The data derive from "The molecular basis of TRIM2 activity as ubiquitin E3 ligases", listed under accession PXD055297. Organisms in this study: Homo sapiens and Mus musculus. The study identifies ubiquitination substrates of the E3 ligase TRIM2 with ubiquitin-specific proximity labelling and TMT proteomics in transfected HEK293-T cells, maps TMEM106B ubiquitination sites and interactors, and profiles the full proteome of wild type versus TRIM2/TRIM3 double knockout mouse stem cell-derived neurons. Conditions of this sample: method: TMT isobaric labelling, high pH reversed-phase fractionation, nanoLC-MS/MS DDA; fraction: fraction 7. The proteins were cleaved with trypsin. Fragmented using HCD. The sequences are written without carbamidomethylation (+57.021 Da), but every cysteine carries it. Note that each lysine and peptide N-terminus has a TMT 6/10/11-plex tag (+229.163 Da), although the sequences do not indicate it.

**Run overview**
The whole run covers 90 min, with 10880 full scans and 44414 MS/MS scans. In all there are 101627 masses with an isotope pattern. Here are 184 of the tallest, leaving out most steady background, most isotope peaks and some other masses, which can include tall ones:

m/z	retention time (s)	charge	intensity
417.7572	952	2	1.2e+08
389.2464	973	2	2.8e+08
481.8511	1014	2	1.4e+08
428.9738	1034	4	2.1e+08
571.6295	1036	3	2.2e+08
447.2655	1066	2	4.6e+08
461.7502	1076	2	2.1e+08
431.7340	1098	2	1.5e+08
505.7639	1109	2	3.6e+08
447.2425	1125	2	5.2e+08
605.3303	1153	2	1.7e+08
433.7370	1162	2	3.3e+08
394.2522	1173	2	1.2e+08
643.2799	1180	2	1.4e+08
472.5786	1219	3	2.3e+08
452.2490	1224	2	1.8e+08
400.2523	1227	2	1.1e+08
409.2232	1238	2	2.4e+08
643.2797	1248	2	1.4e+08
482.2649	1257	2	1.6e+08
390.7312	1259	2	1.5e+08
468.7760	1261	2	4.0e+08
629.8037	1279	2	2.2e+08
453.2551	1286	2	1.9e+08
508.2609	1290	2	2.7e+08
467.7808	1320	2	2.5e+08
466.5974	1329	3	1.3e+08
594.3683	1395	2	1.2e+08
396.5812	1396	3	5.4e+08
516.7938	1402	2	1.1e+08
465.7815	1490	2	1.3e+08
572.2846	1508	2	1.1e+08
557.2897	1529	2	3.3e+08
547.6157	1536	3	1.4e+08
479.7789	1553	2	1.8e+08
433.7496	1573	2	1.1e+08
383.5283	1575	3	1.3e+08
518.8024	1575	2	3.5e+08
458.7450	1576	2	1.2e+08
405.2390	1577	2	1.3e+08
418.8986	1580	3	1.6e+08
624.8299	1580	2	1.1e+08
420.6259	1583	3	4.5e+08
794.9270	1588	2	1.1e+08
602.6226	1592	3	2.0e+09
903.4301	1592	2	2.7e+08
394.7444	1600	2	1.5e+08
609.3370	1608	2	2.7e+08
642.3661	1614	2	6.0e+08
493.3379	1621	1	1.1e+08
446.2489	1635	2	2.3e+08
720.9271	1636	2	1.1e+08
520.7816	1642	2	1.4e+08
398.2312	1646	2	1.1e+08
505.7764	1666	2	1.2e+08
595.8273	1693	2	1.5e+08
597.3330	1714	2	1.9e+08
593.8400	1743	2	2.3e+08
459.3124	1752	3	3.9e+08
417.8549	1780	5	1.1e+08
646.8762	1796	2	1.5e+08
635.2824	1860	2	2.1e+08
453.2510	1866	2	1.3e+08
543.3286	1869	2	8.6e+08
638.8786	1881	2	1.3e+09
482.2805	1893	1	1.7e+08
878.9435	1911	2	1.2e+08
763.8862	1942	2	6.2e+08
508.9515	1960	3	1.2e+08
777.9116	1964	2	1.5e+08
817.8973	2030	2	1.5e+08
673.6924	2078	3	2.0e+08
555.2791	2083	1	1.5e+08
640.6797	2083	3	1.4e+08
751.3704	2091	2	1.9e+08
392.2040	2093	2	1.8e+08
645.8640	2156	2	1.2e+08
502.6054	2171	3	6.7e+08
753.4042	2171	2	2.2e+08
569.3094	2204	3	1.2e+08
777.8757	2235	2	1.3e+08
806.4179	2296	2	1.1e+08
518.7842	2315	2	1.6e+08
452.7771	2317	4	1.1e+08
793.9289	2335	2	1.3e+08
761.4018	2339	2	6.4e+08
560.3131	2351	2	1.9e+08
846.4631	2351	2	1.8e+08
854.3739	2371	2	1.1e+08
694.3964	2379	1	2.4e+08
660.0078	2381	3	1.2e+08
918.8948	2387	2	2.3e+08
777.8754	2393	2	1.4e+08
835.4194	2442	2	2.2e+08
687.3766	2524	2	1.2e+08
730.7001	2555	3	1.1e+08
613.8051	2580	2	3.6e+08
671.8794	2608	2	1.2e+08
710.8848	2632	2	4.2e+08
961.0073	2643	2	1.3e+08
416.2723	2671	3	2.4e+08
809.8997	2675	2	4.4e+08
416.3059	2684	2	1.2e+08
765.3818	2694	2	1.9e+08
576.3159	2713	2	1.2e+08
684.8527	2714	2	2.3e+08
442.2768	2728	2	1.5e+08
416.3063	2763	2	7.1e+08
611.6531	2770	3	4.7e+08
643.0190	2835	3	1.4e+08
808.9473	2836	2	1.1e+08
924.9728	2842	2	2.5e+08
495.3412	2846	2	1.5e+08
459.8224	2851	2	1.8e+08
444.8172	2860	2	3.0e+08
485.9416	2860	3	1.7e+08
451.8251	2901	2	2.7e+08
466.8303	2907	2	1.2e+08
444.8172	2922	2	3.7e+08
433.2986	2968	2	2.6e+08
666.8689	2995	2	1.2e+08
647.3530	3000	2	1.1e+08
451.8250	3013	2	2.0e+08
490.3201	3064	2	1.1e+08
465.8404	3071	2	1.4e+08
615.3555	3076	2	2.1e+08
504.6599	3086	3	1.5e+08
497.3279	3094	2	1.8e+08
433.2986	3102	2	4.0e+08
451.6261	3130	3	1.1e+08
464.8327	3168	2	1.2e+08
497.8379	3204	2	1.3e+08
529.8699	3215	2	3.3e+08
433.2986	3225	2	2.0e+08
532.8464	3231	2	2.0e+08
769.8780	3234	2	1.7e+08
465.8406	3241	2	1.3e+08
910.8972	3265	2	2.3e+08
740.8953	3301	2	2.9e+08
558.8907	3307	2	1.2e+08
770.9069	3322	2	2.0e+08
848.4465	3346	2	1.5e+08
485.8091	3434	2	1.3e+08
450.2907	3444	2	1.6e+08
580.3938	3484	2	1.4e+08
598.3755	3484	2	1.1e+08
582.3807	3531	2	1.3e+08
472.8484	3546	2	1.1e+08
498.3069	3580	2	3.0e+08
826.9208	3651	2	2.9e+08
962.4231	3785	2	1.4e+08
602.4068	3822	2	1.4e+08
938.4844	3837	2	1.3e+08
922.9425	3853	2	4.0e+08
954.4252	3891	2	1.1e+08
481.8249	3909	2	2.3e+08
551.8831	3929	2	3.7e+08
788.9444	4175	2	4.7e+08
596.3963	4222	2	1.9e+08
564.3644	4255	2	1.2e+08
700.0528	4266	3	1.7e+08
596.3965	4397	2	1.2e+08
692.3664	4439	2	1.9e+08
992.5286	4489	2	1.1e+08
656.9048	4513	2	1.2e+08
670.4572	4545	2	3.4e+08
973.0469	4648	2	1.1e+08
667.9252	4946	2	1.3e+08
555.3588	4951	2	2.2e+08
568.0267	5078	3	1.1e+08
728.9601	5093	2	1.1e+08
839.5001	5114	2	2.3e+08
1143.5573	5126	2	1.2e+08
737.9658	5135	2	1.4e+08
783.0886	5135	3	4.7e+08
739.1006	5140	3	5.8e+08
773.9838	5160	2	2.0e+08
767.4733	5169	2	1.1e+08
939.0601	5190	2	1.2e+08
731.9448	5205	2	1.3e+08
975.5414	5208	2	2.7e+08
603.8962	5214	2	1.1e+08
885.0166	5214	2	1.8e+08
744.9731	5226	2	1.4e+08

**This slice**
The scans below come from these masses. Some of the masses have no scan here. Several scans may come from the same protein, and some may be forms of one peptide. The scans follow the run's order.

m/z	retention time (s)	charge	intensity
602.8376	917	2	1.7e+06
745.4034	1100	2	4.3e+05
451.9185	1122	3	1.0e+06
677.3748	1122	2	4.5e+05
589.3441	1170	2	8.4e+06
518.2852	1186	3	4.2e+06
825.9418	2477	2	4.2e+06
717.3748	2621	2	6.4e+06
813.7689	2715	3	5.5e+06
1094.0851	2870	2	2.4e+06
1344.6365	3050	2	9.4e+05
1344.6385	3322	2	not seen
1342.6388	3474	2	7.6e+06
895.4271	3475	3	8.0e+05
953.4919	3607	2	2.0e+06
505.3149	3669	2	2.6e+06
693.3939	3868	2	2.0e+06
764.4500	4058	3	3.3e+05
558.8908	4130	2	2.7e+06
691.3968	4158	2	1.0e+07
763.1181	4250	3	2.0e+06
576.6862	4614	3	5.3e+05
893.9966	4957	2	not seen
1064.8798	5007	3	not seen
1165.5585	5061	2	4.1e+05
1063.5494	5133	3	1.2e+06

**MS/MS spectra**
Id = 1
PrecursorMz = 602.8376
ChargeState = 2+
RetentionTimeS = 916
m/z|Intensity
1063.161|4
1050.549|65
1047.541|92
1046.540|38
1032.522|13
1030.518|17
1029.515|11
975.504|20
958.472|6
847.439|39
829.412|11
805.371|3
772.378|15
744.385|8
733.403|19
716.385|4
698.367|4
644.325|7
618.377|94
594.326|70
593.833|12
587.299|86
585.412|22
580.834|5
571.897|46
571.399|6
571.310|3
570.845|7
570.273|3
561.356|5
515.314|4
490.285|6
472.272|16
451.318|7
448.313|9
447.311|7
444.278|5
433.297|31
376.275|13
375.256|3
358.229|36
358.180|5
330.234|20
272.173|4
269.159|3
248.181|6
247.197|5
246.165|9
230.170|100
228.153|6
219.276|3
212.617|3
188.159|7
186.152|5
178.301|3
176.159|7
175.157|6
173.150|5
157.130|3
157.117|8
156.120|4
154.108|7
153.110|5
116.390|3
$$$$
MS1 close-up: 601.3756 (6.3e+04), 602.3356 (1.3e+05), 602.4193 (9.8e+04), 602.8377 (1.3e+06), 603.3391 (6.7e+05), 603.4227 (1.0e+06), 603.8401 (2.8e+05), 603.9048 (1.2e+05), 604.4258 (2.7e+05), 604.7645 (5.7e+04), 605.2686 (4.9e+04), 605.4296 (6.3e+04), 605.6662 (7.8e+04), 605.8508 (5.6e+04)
Ion assignments:
y1 +K	376.275
y2 +G	433.297
y3 +Q	561.356
y4 +G	618.377
y5 +D	733.403
y6 +N	847.439
b1 +Q	358.229
b2 +N	472.272
b3 +D	587.299
b4 +G	644.325
b5 +Q	772.378
b3-NH3	570.273
a1	330.234
a2	444.278
a5	744.385
precursor-H2O^2+	593.833
precursor-NH3^2+	594.326
whole tag	230.170
Plausible peptides: {"QNDGQGK": "99%"}

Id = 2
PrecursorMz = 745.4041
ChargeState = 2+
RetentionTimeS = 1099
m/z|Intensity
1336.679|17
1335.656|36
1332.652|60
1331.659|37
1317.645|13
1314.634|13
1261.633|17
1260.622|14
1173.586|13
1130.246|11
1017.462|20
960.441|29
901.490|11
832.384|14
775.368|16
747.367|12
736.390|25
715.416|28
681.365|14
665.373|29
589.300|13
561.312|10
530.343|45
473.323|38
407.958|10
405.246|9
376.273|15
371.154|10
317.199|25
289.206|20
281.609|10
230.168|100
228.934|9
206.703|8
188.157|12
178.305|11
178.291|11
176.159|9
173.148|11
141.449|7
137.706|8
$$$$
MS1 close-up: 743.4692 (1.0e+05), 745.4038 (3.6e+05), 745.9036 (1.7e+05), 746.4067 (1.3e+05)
Ion assignments:
y1 +K	376.273
y2 +P	473.323
y3 +G	530.343
y5 +GQ	715.416
y7 +GE	901.490
y11	1173.586
b1 +S	317.199
b5	589.300
b7 +GE	775.368
b8 +G	832.384
b9 +Q	960.441
b10 +G	1017.462
a1	289.206
a5	561.312
precursor-H2O^2+	736.390
whole tag	230.168
Plausible peptides: {"SSGGAGEGQGPK": "99%"}

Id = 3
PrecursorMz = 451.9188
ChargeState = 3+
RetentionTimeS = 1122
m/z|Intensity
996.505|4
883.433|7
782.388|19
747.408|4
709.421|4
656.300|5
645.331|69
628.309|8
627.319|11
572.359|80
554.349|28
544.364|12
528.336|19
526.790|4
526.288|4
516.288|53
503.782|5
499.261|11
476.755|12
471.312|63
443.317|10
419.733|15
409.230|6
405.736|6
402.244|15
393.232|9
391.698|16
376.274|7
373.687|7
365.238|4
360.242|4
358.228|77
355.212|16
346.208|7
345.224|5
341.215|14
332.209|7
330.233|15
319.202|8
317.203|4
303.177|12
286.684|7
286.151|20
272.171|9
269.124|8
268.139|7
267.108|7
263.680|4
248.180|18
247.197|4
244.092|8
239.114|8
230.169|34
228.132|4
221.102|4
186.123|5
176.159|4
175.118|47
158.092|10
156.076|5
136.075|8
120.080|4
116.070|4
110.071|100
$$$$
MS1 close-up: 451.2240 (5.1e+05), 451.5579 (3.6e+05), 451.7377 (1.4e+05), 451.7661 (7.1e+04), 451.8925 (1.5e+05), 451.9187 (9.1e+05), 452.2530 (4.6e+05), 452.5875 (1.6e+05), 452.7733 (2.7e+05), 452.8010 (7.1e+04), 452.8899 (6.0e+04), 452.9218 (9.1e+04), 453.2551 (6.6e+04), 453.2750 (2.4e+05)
Ion assignments:
y1 +R	175.118
y2 +Q	303.177
y3 +V	402.244
y4 +N	516.288
y5 +E	645.331
y6 +H	782.388
y6^2+	391.698
y7 +T	883.433
b1 +Q	358.228
b2 +L	471.312
b3 +T	572.359
b4 +H	709.421
b4^2+	355.212
b5^2+ +E	419.733
b6^2+ +N	476.755
b7^2+ +V	526.288
y1-NH3	158.092
y2-NH3	286.151
y4-NH3	499.261
y5-H2O	627.319
y5-NH3	628.309
b3-H2O	554.349
b4-H2O^2+	346.208
a1	330.233
a2	443.317
a3	544.364
TH-H2O internal	221.102
VQ internal	228.132
TH internal	239.114
EN internal	244.092
HE internal	267.108
imm(H)	110.071
whole tag	230.169
b7^2+ isotope	526.790
Plausible peptides: {"QLTHENVQR": "99%"}

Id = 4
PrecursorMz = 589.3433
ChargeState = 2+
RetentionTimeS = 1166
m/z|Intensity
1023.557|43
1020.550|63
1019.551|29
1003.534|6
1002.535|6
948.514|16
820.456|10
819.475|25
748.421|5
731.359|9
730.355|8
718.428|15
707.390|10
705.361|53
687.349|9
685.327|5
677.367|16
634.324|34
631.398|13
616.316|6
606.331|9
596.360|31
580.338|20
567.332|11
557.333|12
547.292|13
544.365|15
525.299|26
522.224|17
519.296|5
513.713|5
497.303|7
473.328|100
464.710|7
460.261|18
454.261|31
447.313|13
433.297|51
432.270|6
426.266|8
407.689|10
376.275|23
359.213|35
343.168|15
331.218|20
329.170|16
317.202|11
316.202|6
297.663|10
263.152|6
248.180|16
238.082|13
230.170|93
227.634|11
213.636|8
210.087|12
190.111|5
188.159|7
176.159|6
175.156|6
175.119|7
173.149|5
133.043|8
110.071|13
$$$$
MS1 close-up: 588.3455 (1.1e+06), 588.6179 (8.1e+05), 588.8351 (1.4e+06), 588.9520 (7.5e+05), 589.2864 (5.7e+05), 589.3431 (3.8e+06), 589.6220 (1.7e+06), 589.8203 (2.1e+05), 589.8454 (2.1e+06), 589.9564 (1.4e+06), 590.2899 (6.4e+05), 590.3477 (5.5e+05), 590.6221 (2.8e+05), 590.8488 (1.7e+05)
Ion assignments:
y1 +K	376.275
y2 +P	473.328
y3 +A	544.365
y4 +S	631.398
y4^2+	316.202
y5 +S	718.428
y6 +T	819.475
b1 +E	359.213
b2 +T	460.261
b3 +S	547.292
b4 +S	634.324
b5 +A	705.361
b4-H2O	616.316
b5-H2O	687.349
a1	331.218
a2	432.270
a3	519.296
a4	606.331
a5	677.367
precursor-H2O^2+	580.338
whole tag	230.170
Plausible peptides: {"ETSSAPK": "99%"}

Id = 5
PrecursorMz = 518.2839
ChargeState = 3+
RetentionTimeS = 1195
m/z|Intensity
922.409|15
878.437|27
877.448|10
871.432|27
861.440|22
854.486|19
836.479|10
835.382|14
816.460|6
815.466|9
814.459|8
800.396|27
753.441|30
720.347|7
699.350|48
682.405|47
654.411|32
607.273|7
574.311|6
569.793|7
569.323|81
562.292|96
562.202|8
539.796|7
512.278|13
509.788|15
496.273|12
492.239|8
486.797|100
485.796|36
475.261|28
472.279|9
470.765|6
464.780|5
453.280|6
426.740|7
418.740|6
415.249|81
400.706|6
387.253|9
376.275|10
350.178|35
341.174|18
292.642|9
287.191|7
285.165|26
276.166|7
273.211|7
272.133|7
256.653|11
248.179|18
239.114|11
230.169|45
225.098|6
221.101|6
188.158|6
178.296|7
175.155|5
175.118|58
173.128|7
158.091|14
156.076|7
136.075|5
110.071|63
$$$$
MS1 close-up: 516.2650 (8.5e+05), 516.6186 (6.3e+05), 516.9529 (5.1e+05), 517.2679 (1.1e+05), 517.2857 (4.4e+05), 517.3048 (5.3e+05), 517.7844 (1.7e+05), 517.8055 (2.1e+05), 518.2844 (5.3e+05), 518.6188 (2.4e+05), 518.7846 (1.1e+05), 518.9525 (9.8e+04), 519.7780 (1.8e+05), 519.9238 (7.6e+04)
Ion assignments:
y1 +R	175.118
y4 +SVN	475.261
y5 +S	562.292
y6 +H	699.350
y6^2+	350.178
y7 +T	800.396
y7^2+	400.706
y8 +A	871.432
y11^2+ +PGL	569.793
b1 +G	287.191
b2 +Q	415.249
b4 +PG	569.323
b5 +L	682.405
b6 +A	753.441
b7 +T	854.486
b8^2+ +H	496.273
b9^2+ +S	539.796
y1-NH3	158.091
y2-NH3	272.133
y6-H2O^2+	341.174
b7-H2O	836.479
a2	387.253
a5	654.411
precursor-H2O^3+	512.278
TH-H2O internal	221.101
HS internal	225.098
TH internal	239.114
imm(H)	110.071
whole tag	230.169
Plausible peptides: {"GQPGLATHSSVNR": "99%"}

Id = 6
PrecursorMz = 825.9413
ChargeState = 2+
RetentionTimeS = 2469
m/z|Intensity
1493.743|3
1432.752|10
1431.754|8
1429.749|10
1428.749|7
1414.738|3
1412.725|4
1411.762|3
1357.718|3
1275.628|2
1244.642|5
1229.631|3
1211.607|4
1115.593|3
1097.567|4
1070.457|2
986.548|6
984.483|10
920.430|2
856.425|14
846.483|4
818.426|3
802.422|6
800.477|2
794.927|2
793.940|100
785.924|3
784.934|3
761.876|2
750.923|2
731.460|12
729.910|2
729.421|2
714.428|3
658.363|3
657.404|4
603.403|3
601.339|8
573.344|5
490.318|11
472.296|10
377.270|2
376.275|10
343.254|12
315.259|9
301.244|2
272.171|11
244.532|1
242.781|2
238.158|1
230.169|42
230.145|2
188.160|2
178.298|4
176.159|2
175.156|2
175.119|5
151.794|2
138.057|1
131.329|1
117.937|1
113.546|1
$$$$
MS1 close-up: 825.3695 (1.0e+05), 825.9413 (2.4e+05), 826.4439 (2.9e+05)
Ion assignments:
y1 +K	376.275
y2 +N	490.318
y3 +I	603.403
y4 +Q	731.460
y5 +D	846.483
b1 +I	343.254
b2 +E	472.296
b3 +E	601.339
b4 +G	658.363
b6 +M(ox)D	920.430
y4-NH3	714.428
y7-CH4SO	986.548
y8-CH4SO	1115.593
b6-CH4SO	856.425
b7-CH4SO	984.483
b8-CH4SO	1097.567
b9-CH4SO	1211.607
a1	315.259
a3	573.344
precursor-CH4SO^2+	793.940
whole tag	230.169
Plausible peptides: {"IEEGM(ox)DQINK": "99%"}

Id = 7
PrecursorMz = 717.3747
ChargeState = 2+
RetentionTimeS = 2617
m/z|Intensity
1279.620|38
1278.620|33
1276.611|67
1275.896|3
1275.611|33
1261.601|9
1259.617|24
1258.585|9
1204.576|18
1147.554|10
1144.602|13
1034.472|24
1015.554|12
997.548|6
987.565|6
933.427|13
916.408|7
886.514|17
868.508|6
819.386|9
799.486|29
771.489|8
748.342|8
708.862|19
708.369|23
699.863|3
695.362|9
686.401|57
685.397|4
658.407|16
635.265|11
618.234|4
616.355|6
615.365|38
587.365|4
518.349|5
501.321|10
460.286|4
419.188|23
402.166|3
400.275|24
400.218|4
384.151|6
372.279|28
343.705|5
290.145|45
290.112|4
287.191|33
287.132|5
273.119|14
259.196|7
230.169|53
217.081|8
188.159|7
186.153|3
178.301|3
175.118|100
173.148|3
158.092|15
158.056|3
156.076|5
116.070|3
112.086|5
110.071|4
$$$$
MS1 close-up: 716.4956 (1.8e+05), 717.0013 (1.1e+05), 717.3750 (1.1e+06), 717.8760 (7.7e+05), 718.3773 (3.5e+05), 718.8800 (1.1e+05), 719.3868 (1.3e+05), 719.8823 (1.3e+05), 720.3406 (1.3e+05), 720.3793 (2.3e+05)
Ion assignments:
y1 +R	175.118
y2 +D	290.145
y3 +E	419.188
y5 +SE	635.265
y6 +L	748.342
y7 +A	819.386
y8 +N	933.427
y9 +T	1034.472
y10 +I	1147.554
b1 +G	287.191
b2 +I	400.275
b3 +T	501.321
b4 +N	615.365
b5 +A	686.401
b6 +L	799.486
b7 +S	886.514
b8 +E	1015.554
b9 +E	1144.602
b10 +D	1259.617
y1-NH3	158.092
y2-NH3	273.119
y5-NH3	618.234
b7-H2O	868.508
b8-H2O	997.548
a1	259.196
a2	372.279
a5	658.407
a6	771.489
a8	987.565
precursor-H2O^2+	708.369
precursor-NH3^2+	708.862
SE internal	217.081
TNA internal	287.132
ITNA internal	400.218
imm(R-NH3)	112.086
whole tag	230.169
Plausible peptides: {"GITNALSEEDR": "99%"}

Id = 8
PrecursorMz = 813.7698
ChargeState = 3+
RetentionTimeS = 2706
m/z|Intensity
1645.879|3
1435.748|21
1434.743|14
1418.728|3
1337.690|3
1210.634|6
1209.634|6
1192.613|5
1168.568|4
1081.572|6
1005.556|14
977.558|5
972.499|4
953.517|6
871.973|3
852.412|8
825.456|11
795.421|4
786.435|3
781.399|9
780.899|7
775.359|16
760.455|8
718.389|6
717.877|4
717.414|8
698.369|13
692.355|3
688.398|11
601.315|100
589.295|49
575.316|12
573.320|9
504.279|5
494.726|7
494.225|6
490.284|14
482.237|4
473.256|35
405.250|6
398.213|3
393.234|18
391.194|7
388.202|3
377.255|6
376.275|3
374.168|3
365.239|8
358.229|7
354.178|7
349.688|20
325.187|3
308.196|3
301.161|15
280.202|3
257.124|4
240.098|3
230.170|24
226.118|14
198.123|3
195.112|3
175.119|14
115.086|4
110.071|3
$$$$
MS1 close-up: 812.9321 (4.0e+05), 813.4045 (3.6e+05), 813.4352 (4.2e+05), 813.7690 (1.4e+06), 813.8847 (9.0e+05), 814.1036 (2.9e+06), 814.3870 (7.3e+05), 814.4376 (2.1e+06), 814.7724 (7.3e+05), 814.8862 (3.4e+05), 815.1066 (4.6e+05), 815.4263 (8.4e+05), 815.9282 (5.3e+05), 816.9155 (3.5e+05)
Ion assignments:
y1 +R	175.119
y3 +SE	391.194
y4 +L	504.279
y5 +A	575.316
y6 +L	688.398
y7 +H	825.456
y8 +Q	953.517
y9 +Q	1081.572
y10 +Q	1209.634
y11 +Q	1337.690
y12 +P	1434.743
y12^2+	717.877
b1 +Q	358.229
b2 +D	473.256
b3 +Q	601.315
b4 +P	698.369
b5 +P	795.421
b7 +PL	1005.556
y3-NH3	374.168
y10-NH3	1192.613
a3	573.320
a7	977.558
PP internal	195.112
QP-CO internal	198.123
QP internal	226.118
QQ internal	257.124
PPL internal	308.196
PQQ internal	354.178
PPPL internal	405.250
PQQQ internal	482.237
imm(H)	110.071
whole tag	230.170
y10 isotope	1210.634
y12 isotope	1435.748
Plausible peptides: {"QDQPPPLPQQQQHLALSER": "99%"}

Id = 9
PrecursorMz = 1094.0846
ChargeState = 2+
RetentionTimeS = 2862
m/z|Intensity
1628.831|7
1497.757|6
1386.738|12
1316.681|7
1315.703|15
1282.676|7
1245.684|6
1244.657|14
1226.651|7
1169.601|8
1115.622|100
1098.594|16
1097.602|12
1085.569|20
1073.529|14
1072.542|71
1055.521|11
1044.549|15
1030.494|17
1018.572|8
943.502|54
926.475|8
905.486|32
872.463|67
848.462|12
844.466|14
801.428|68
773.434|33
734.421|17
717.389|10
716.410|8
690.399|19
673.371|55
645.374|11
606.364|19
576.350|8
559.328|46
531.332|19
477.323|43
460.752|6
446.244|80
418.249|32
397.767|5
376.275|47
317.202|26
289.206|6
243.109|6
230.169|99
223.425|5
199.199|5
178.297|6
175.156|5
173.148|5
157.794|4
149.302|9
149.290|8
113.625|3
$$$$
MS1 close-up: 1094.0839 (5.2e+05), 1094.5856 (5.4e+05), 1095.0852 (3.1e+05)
Ion assignments:
y1 +K	376.275
y2 +T	477.323
y3 +E	606.364
y4 +Q	734.421
y5 +N	848.462
y6 +G	905.486
y7 +L	1018.572
y8 +P	1115.622
y9 +E	1244.657
y10 +A	1315.703
y11 +A	1386.738
y13 +NQ	1628.831
b1 +S	317.202
b2 +E	446.244
b3 +L	559.328
b4 +N	673.371
b5 +Q	801.428
b6 +A	872.463
b7 +A	943.502
b8 +E	1072.542
b9 +P	1169.601
b10 +L	1282.676
y4-H2O	716.410
y4-NH3	717.389
y8-H2O	1097.602
y8-NH3	1098.594
y9-H2O	1226.651
y12-NH3	1497.757
b7-NH3	926.475
b8-NH3	1055.521
a1	289.206
a2	418.249
a3	531.332
a4	645.374
a5	773.434
a6	844.466
a8	1044.549
precursor-NH3^2+	1085.569
NQ internal	243.109
whole tag	230.169
Plausible peptides: {"SELNQAAEPLGNQETK": "99%"}

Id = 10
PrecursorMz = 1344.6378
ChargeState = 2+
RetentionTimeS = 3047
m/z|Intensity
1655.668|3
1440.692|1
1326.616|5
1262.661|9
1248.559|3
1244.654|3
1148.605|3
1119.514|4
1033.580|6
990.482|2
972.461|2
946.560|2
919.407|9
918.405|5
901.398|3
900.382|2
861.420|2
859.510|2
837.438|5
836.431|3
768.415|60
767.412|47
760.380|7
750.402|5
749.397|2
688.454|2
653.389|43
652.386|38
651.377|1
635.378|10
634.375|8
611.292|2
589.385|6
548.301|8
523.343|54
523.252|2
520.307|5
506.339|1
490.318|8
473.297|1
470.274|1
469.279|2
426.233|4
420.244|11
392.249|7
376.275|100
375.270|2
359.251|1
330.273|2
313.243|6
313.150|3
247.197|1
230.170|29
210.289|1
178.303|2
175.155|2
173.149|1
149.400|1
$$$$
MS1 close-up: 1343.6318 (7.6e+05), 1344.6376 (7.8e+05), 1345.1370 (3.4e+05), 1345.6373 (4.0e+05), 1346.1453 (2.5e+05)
Ion assignments:
y1 +K	376.275
y2 +N	490.318
y3 +V	589.385
y4 +V	688.454
y6 +GN	859.510
y7 +S	946.560
y8 +S	1033.580
y9 +D	1148.605
b1 +W(kyn)	420.244
b2 +Q	548.301
b4 +PD	760.380
b5 +T	861.420
b7 +EE	1119.514
b8 +E	1248.559
y1-NH3	359.251
y2-NH3	473.297
b6-H2O	972.461
a1	392.249
a2	520.307
whole tag	230.170
Plausible peptides: {"W(kyn)QPDTEEEYEDSSGNVVNK": "90%"}

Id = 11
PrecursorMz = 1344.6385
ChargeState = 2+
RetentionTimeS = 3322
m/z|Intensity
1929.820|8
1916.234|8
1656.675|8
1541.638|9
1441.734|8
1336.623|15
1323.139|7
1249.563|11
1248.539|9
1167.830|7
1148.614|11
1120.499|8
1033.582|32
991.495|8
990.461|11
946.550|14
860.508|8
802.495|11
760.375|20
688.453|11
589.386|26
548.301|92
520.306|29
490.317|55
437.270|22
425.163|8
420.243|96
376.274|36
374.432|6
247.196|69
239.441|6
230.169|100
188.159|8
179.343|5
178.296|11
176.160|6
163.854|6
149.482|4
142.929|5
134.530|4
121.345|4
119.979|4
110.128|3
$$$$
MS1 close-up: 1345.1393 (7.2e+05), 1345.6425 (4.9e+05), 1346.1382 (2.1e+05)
The same precursor as scan 10, but 5 min later. Recurring here: that scan's b4, y1, y2, y3, y4, y7, y8 and y9.
Ion assignments:
y1 +K	376.274
y2 +N	490.317
y3 +V	589.386
y4 +V	688.453
y5 +N	802.495
y7 +SG	946.550
y8 +S	1033.582
y9 +D	1148.614
b1 +W(kyn)	420.243
b2 +Q	548.301
b4 +PD	760.375
b6 +TE	990.461
a2	520.306
whole tag	230.169
Plausible peptides: {"W(kyn)QPDTEEEYEDSSGNVVNK": "90%"}

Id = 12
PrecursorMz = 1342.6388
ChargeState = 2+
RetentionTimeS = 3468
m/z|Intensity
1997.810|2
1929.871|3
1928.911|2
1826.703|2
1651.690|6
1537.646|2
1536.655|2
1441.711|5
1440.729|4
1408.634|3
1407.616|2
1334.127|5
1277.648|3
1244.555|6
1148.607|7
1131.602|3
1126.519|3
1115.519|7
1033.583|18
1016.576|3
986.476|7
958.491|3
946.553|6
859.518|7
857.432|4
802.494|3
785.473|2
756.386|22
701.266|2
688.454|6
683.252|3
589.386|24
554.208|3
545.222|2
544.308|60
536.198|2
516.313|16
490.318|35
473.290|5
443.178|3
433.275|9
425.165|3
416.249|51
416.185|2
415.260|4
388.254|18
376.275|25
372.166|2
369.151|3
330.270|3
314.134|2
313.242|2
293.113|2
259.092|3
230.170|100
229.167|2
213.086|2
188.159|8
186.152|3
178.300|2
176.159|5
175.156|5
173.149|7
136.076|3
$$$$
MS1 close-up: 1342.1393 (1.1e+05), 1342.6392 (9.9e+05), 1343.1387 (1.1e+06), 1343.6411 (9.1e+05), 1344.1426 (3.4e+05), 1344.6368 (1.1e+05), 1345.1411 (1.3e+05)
Compared with scan 10, the neutral mass is about 4.00 Da lighter. Shared peaks include scan 10's y1, y2, y3, y4, y6, y7, y8 and y9. Moved by the same mass: scan 10's b1 to 416.249, b2 to 544.308, b4 to 756.386, b5 to 857.432, b7 to 1115.519.
Ion assignments:
y1 +K	376.275
y2 +N	490.318
y3 +V	589.386
y4 +V	688.454
y5 +N	802.494
y6 +G	859.518
y7 +S	946.553
y8 +S	1033.583
y9 +D	1148.607
y10 +E	1277.648
y11 +Y	1440.729
b1 +W	416.249
b2 +Q	544.308
b4 +PD	756.386
b5 +T	857.432
b6 +E	986.476
b7 +E	1115.519
b8 +E	1244.555
b9 +Y	1407.616
b10 +E	1536.655
b11 +D	1651.690
y2-NH3	473.290
y5-NH3	785.473
a1	388.254
a2	516.313
precursor-NH3^2+	1334.127
PD internal	213.086
EE internal	259.092
EY internal	293.113
PDT internal	314.134
PDTE internal	443.178
imm(Y)	136.076
whole tag	230.170
b10 isotope	1537.646
Plausible peptides: {"WQPDTEEEYEDSSGNVVNK": "99%"}

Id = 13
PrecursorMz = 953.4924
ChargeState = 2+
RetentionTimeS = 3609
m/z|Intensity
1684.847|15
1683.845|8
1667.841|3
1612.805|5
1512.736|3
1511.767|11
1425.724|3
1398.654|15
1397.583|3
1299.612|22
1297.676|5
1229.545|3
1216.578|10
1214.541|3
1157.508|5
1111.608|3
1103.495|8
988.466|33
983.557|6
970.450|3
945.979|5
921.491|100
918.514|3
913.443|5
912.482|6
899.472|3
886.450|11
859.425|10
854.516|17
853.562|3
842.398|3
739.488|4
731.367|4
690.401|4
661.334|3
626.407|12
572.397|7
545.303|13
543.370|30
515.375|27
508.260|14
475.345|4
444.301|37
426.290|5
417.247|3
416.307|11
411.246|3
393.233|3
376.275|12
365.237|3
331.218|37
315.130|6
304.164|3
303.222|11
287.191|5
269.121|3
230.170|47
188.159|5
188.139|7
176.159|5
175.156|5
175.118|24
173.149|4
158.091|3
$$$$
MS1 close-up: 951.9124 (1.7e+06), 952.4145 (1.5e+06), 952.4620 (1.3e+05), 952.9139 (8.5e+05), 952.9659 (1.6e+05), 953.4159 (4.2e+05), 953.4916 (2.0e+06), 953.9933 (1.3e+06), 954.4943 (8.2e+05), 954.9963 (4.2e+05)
Ion assignments:
y1 +R	175.118
y2 +E	304.164
y3 +L	417.247
y4 +Q	545.303
y6 +GE	731.367
y7 +Q	859.425
y8 +E	988.466
y9 +D	1103.495
y10 +L	1216.578
b1 +T	331.218
b2 +L	444.301
b3 +V	543.370
b4 +M(ox)	690.401
b6 +LD	918.514
y1-NH3	158.091
y7-NH3	842.398
y8-H2O	970.450
y11-CH4SO	1299.612
y13-CH4SO	1511.767
b2-H2O	426.290
b4-CH4SO	626.407
b5-CH4SO	739.488
b6-CH4SO	854.516
b7-CH4SO	983.557
b10-CH4SO	1297.676
a1	303.222
a2	416.307
a3	515.375
precursor-CH4SO^2+	921.491
EQG internal	315.130
whole tag	230.170
Plausible peptides: {"TLVM(ox)LDEQGEQLER": "99%"}

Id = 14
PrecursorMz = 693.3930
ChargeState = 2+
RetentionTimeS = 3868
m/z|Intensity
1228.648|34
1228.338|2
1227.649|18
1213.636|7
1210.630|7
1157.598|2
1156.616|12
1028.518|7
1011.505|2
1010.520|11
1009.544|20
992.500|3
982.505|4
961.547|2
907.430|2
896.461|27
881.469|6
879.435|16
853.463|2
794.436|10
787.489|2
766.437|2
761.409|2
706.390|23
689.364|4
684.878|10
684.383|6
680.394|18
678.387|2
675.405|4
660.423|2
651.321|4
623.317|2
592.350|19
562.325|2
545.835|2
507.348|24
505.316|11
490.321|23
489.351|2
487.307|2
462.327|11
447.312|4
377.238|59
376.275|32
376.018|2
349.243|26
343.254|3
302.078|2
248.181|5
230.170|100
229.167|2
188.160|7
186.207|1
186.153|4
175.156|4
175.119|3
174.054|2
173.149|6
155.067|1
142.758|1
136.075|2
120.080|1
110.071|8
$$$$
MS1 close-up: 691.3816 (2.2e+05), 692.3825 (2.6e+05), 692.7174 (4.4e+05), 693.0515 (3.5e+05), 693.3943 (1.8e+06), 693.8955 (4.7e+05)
Ion assignments:
y1 +K	376.275
y2 +E	505.316
y3 +S	592.350
y4 +N	706.390
y5 +W(kyn)	896.461
y6 +I	1009.544
b1 +F	377.238
b2 +I	490.321
b3 +W(kyn)	680.394
b4 +N	794.436
b5 +S	881.469
y2-H2O	487.307
y4-NH3	689.364
y5-NH3	879.435
b6-H2O	992.500
a1	349.243
a2	462.327
a4	766.437
precursor-H2O^2+	684.383
precursor-NH3^2+	684.878
imm(F)	120.080
whole tag	230.170
Plausible peptides: {"FIW(kyn)NSEK": "90%"}

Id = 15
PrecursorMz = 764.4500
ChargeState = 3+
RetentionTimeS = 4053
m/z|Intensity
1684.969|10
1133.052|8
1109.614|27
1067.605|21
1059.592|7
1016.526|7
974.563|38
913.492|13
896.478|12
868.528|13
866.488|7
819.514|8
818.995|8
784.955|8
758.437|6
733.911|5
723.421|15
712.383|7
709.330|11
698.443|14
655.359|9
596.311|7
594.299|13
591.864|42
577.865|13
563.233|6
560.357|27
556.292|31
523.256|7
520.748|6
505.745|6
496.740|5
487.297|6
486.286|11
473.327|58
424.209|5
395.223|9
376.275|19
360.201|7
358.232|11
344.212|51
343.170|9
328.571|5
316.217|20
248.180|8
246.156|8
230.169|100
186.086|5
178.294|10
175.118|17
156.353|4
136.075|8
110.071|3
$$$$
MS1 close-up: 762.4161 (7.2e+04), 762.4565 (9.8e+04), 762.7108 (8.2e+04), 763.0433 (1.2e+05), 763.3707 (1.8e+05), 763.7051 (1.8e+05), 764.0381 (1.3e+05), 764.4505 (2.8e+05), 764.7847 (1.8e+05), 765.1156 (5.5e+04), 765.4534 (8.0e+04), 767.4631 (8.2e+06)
Ion assignments:
y1 +K	376.275
y2 +P	473.327
y3 +S	560.357
y4 +Y	723.421
y5 +W(kyn)	913.492
y7 +PV	1109.614
y10^2+ +GLK	818.995
y11^2+ +V	868.528
y13^2+ +PD	974.563
b1 +N	344.212
b3 +PD	556.292
b4 +V	655.359
b5 +G	712.383
b7^2+ +LK	591.864
b10^2+ +PVW(kyn)	784.955
b11^2+ +Y	866.488
y5-NH3	896.478
a1	316.217
precursor-H2O^3+	758.437
imm(Y)	136.075
whole tag	230.169
Plausible peptides: {"NPDVGLKPVW(kyn)YSPK": "90%"}

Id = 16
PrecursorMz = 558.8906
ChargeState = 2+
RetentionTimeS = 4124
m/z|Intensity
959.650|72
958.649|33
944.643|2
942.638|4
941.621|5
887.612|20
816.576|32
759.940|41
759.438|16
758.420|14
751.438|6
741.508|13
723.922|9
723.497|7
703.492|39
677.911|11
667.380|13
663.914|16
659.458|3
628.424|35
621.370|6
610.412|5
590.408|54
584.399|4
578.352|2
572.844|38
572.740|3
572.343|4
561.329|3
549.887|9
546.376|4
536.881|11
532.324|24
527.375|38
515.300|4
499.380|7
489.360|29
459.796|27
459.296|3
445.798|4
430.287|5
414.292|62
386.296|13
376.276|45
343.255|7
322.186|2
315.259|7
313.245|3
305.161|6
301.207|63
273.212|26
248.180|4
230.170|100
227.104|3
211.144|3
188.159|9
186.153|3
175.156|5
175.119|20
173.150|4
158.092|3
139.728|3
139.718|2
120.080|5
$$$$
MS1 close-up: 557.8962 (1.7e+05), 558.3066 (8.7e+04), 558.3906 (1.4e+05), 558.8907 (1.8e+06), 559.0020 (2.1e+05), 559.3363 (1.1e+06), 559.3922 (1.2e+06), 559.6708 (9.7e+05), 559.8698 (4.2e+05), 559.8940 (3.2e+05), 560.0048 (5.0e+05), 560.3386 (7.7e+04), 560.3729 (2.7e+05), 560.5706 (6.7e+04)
Ion assignments: nothing assigned
Plausible peptides: no peptide assigned

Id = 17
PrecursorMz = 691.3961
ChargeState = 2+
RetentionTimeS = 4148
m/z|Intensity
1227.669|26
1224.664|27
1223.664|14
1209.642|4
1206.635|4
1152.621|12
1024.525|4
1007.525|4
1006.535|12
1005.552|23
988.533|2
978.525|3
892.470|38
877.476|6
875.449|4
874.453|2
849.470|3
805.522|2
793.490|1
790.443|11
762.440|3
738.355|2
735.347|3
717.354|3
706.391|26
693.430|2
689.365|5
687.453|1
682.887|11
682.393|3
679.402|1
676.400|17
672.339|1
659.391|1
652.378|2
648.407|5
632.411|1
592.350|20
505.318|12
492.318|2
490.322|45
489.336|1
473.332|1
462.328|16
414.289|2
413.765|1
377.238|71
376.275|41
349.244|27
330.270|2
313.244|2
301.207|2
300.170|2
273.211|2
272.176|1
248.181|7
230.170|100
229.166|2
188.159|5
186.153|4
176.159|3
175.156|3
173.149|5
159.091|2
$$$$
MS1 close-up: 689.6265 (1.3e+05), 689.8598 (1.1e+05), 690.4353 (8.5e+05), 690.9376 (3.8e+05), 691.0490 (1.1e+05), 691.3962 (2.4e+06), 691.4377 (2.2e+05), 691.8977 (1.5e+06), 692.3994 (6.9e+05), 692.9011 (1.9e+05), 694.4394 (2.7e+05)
Against scan 14, the neutral mass is about 3.99 Da lighter. The peaks in common include scan 14's b1, b2, y1, y2, y3 and y4. Moved by the same mass: that scan's b3 to 676.400, b4 to 790.443, b5 to 877.476, y5 to 892.470, y6 to 1005.552.
Ion assignments:
y1 +K	376.275
y2 +E	505.318
y3 +S	592.350
y4 +N	706.391
y5 +W	892.470
y6 +I	1005.552
b1 +F	377.238
b2 +I	490.322
b3 +W	676.400
b4 +N	790.443
b5 +S	877.476
y4-NH3	689.365
y5-H2O	874.453
y5-NH3	875.449
y6-NH3	988.533
a1	349.244
a2	462.328
a3	648.407
precursor-H2O^2+	682.393
precursor-NH3^2+	682.887
IW-CO internal	272.176
IW internal	300.170
imm(W)	159.091
whole tag	230.170
Plausible peptides: {"FIWNSEK": "99%"}

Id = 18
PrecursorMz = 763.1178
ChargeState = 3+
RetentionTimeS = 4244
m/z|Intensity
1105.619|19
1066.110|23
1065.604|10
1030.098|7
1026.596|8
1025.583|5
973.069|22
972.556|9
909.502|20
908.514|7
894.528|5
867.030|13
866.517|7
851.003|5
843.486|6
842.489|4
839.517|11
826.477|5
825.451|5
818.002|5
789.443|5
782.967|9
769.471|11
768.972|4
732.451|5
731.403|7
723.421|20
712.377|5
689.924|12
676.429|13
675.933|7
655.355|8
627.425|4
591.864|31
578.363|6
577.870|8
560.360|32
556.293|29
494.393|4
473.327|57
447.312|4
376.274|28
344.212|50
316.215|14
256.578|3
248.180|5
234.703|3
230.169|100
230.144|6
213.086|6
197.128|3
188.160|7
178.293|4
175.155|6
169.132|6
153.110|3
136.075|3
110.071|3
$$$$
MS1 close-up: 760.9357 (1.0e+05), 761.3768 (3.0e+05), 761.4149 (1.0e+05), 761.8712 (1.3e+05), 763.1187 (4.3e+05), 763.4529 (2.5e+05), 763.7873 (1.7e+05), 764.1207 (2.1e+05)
Relative to scan 15, the neutral mass is about 4.00 Da lighter. The peaks in common include scan 15's b3, b4, b5, b7^2+, y1, y2, y3 and y4. Shifted by that mass, divided by the ion's charge: scan 15's b10^2+ to 782.967, y5 to 909.502, y7 to 1105.619, y11^2+ to 866.517, y13^2+ to 972.556.
Ion assignments:
y1 +K	376.274
y2 +P	473.327
y3 +S	560.360
y4 +Y	723.421
y5 +W	909.502
y7 +PV	1105.619
y11^2+	866.517
y13^2+ +PD	972.556
b1 +N	344.212
b3 +PD	556.293
b4 +V	655.355
b5 +G	712.377
b7^2+ +LK	591.864
b9^2+ +PV	689.924
b10^2+ +W	782.967
a1	316.215
PV-CO internal	169.132
PV internal	197.128
PD internal	213.086
PDVGLK internal	839.517
imm(Y)	136.075
whole tag	230.169
Plausible peptides: {"NPDVGLKPVWYSPK": "99%"}

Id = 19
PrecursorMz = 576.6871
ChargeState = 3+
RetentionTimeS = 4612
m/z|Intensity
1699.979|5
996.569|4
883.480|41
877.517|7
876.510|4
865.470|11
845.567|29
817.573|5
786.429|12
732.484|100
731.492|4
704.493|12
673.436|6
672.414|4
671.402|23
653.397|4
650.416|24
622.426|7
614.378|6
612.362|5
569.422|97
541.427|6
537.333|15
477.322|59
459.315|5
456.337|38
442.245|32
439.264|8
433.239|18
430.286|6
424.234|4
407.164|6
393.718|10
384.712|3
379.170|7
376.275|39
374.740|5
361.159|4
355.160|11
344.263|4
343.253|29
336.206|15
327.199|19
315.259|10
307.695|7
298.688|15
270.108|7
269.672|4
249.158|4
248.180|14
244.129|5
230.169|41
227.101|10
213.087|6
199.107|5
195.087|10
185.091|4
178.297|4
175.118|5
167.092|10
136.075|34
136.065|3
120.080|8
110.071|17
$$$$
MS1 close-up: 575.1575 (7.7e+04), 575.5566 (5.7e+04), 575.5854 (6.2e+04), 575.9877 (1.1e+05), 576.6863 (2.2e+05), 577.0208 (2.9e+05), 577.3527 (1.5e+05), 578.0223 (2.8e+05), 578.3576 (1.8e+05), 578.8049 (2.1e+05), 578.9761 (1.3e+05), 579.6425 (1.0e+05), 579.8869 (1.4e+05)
Ion assignments:
y1 +K	376.275
y2 +T	477.322
y3 +H	614.378
y3^2+	307.695
y4 +G	671.402
y4^2+	336.206
y5 +D	786.429
y5^2+	393.718
y6 +P	883.480
y6^2+	442.245
y7 +I	996.569
b1 +I	343.253
b2 +L	456.337
b3 +I	569.422
b4 +Y	732.484
b5 +I	845.567
y2-H2O	459.315
y3-H2O^2+	298.688
y4-H2O	653.397
y4-H2O^2+	327.199
y5-H2O^2+	384.712
y6-H2O	865.470
y6-H2O^2+	433.239
a1	315.259
a3	541.427
a4	704.493
a5	817.573
GH-CO internal	167.092
PD-CO internal	185.091
GH internal	195.087
PD internal	213.087
PDG internal	270.108
PDGH internal	407.164
imm(H)	110.071
imm(Y)	136.075
whole tag	230.169
Plausible peptides: {"ILIYIPDGHTK": "99%"}

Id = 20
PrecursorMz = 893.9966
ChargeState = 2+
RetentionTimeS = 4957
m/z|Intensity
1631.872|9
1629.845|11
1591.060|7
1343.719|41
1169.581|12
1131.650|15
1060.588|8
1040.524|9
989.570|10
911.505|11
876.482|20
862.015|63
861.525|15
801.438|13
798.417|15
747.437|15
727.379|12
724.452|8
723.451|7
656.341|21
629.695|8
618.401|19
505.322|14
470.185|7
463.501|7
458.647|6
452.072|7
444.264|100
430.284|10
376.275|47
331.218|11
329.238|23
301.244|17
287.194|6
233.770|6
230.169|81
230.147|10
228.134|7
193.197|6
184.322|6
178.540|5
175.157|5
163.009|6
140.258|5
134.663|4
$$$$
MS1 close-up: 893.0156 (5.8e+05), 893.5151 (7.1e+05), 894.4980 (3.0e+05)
Ion assignments:
y1 +K	376.275
y2 +E	505.322
y3 +L	618.401
y4 +E	747.437
y5 +E	876.482
y6 +L	989.570
y7 +A	1060.588
y8 +A	1131.650
y10 +PD	1343.719
b1 +V	329.238
b2 +D	444.264
b4 +PD	656.341
b5 +A	727.379
b6 +A	798.417
b7 +L	911.505
b9 +EE	1169.581
a1	301.244
whole tag	230.169
Plausible peptides: {"VDPDAALEELEK": "99%"}

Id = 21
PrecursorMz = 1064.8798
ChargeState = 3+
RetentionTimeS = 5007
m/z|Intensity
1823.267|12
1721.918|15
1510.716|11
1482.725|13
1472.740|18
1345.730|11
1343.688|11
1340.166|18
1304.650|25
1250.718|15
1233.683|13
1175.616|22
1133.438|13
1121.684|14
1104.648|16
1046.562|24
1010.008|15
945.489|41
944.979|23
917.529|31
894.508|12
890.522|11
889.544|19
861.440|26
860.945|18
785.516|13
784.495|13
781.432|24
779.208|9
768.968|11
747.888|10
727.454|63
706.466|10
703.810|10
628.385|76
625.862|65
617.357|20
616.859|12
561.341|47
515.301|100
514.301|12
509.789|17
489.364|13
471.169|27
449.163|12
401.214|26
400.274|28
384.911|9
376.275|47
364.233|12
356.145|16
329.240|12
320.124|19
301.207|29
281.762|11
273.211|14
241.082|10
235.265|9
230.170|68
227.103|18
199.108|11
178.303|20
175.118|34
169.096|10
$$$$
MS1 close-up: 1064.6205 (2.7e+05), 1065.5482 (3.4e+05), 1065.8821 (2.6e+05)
Ion assignments:
y1 +R	175.118
y3 +PE	401.214
y9	1121.684
y9^2+	561.341
y10 +E	1250.718
y10^2+	625.862
y14^2+	860.945
b1 +A	301.207
b2 +V	400.274
b3 +D	515.301
b4 +L	628.385
b5 +V	727.454
b6 +W(kyn)	917.529
b7 +E	1046.562
b8 +E	1175.616
b9 +E	1304.650
b11 +PA	1472.740
y6-NH3	781.432
y7-NH3	894.508
y9-NH3	1104.648
y10-NH3	1233.683
y10-H2O^2+	616.859
a1	273.211
PA internal	169.096
EP-CO internal	199.108
EP internal	227.103
W(kyn)E internal	320.124
EEP internal	356.145
W(kyn)EE internal	449.163
PEED internal	471.169
whole tag	230.170
y14^2+ isotope	861.440
Plausible peptides: {"AVDLVW(kyn)EEEPAPEEDEPLLLQRPER": "90%"}

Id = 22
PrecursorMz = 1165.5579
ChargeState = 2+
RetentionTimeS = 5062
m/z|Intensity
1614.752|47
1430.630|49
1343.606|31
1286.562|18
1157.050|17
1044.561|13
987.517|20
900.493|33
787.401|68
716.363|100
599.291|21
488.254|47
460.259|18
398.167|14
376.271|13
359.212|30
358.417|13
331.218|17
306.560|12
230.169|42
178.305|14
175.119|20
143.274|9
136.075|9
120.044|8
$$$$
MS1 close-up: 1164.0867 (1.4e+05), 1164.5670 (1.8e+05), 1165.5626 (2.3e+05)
Ion assignments:
y1 +R	175.119
y4 +FYN	599.291
y11	1343.606
y12 +S	1430.630
y14 +AI	1614.752
b1 +E	359.212
b2 +E	488.254
b4 +LN(deam)	716.363
b5 +A	787.401
b6 +I	900.493
b7 +S	987.517
a1	331.218
a2	460.259
precursor-NH3^2+	1157.050
GPNE internal	398.167
imm(Y)	136.075
whole tag	230.169
Plausible peptides: {"EELN(deam)AISGPNEFAEFYNR": "99%"}

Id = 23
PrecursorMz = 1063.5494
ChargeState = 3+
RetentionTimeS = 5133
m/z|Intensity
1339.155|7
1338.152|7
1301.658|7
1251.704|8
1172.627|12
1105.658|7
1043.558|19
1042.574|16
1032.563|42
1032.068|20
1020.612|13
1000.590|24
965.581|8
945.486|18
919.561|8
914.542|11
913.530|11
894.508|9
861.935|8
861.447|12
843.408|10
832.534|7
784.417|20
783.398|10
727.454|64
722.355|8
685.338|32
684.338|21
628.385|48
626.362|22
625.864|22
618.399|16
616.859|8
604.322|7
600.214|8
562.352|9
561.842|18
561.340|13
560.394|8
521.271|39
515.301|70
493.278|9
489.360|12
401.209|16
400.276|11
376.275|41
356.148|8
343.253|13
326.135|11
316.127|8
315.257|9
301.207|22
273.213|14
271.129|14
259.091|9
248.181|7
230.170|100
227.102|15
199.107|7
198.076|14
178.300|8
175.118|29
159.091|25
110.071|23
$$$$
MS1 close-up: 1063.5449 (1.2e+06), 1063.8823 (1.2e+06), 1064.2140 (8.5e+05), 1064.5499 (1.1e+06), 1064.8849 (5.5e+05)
Compared with scan 21, this peptide measures about 3.99 Da lighter. Recurring here: that scan's b2, b3, b4, b5, y1, y3, y9^2+ and y10^2+. Moved by the same mass: that scan's b6 to 913.530, b7 to 1042.574.
Ion assignments:
y1 +R	175.118
y3 +PE	401.209
y9^2+	561.340
y10^2+ +E	625.864
b1 +A	301.207
b2 +V	400.276
b3 +D	515.301
b4 +L	628.385
b5 +V	727.454
b6 +W	913.530
b7 +E	1042.574
y7-NH3	894.508
y10-H2O^2+	616.859
a1	273.213
PEEDE internal	600.214
imm(W)	159.091
whole tag	230.170
y10^2+ isotope	626.362
Plausible peptides: {"AVDLVWEEEPAPEEDEPLLLQRPER": "90%"}

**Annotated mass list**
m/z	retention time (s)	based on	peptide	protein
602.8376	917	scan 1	QNDGQGK	Eprs1
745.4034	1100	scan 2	SSGGAGEGQGPK	Eprs1
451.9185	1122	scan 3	QLTHENVQR	Sf3a3
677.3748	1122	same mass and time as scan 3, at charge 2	QLTHENVQR	Sf3a3
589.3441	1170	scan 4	ETSSAPK	Eprs1
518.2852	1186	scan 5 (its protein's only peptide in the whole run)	GQPGLATHSSVNR	Ambra1 (rests on one peptide)
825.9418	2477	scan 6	IEEGM(ox)DQINK	Snap25 (or a close relative)
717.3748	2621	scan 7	GITNALSEEDR	Eprs1
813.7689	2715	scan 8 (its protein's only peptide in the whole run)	QDQPPPLPQQQQHLALSER	Prr3 (rests on one peptide)
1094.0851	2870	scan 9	SELNQAAEPLGNQETK	Utp14a
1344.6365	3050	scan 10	W(kyn)QPDTEEEYEDSSGNVVNK	Sf3a3
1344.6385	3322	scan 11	W(kyn)QPDTEEEYEDSSGNVVNK	Sf3a3
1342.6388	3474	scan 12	WQPDTEEEYEDSSGNVVNK	Sf3a3
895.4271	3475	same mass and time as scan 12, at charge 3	WQPDTEEEYEDSSGNVVNK	Sf3a3
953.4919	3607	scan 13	TLVM(ox)LDEQGEQLER	Snap25
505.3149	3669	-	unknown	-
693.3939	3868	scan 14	FIW(kyn)NSEK	Atp1b1
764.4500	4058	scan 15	NPDVGLKPVW(kyn)YSPK	Eprs1
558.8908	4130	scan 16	unknown	-
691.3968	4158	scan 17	FIWNSEK	Atp1b1
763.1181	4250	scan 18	NPDVGLKPVWYSPK	Eprs1
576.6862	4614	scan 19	ILIYIPDGHTK	Eprs1
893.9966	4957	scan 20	VDPDAALEELEK	Utp14a
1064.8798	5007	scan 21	AVDLVW(kyn)EEEPAPEEDEPLLLQRPER	Utp14a
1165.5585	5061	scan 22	EELN(deam)AISGPNEFAEFYNR	Sf3a3
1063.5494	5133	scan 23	AVDLVWEEEPAPEEDEPLLLQRPER	Utp14a

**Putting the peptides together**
- Scans 1, 2, 4, 7, 15, 18 and 19: 6 peptides of Bifunctional glutamate/proline--tRNA ligase (Eprs1, Q8CGC7). These scans cover residues 536-549, 698-708, 727-733, 981-987, 998-1009 and 1310-1320 of its 1512 residues.
- Scans 3, 10, 11, 12 and 22: 3 peptides of Splicing factor 3A subunit 3 (Sf3a3, Q9D554). These scans cover residues 70-87, 339-347 and 471-489 of its 501 residues.
- Scans 6 and 13: 2 peptides of Synaptosomal-associated protein 25 (Snap25, P60879). These scans cover residues 46-69 of its 206 residues. 1 of the peptides could also come from a close relative.
- Scans 9, 20, 21 and 23: 3 peptides of U3 small nucleolar RNA-associated protein 14 homolog A (Utp14a, Q640M1). These scans cover residues 274-285, 432-447 and 482-506 of its 767 residues.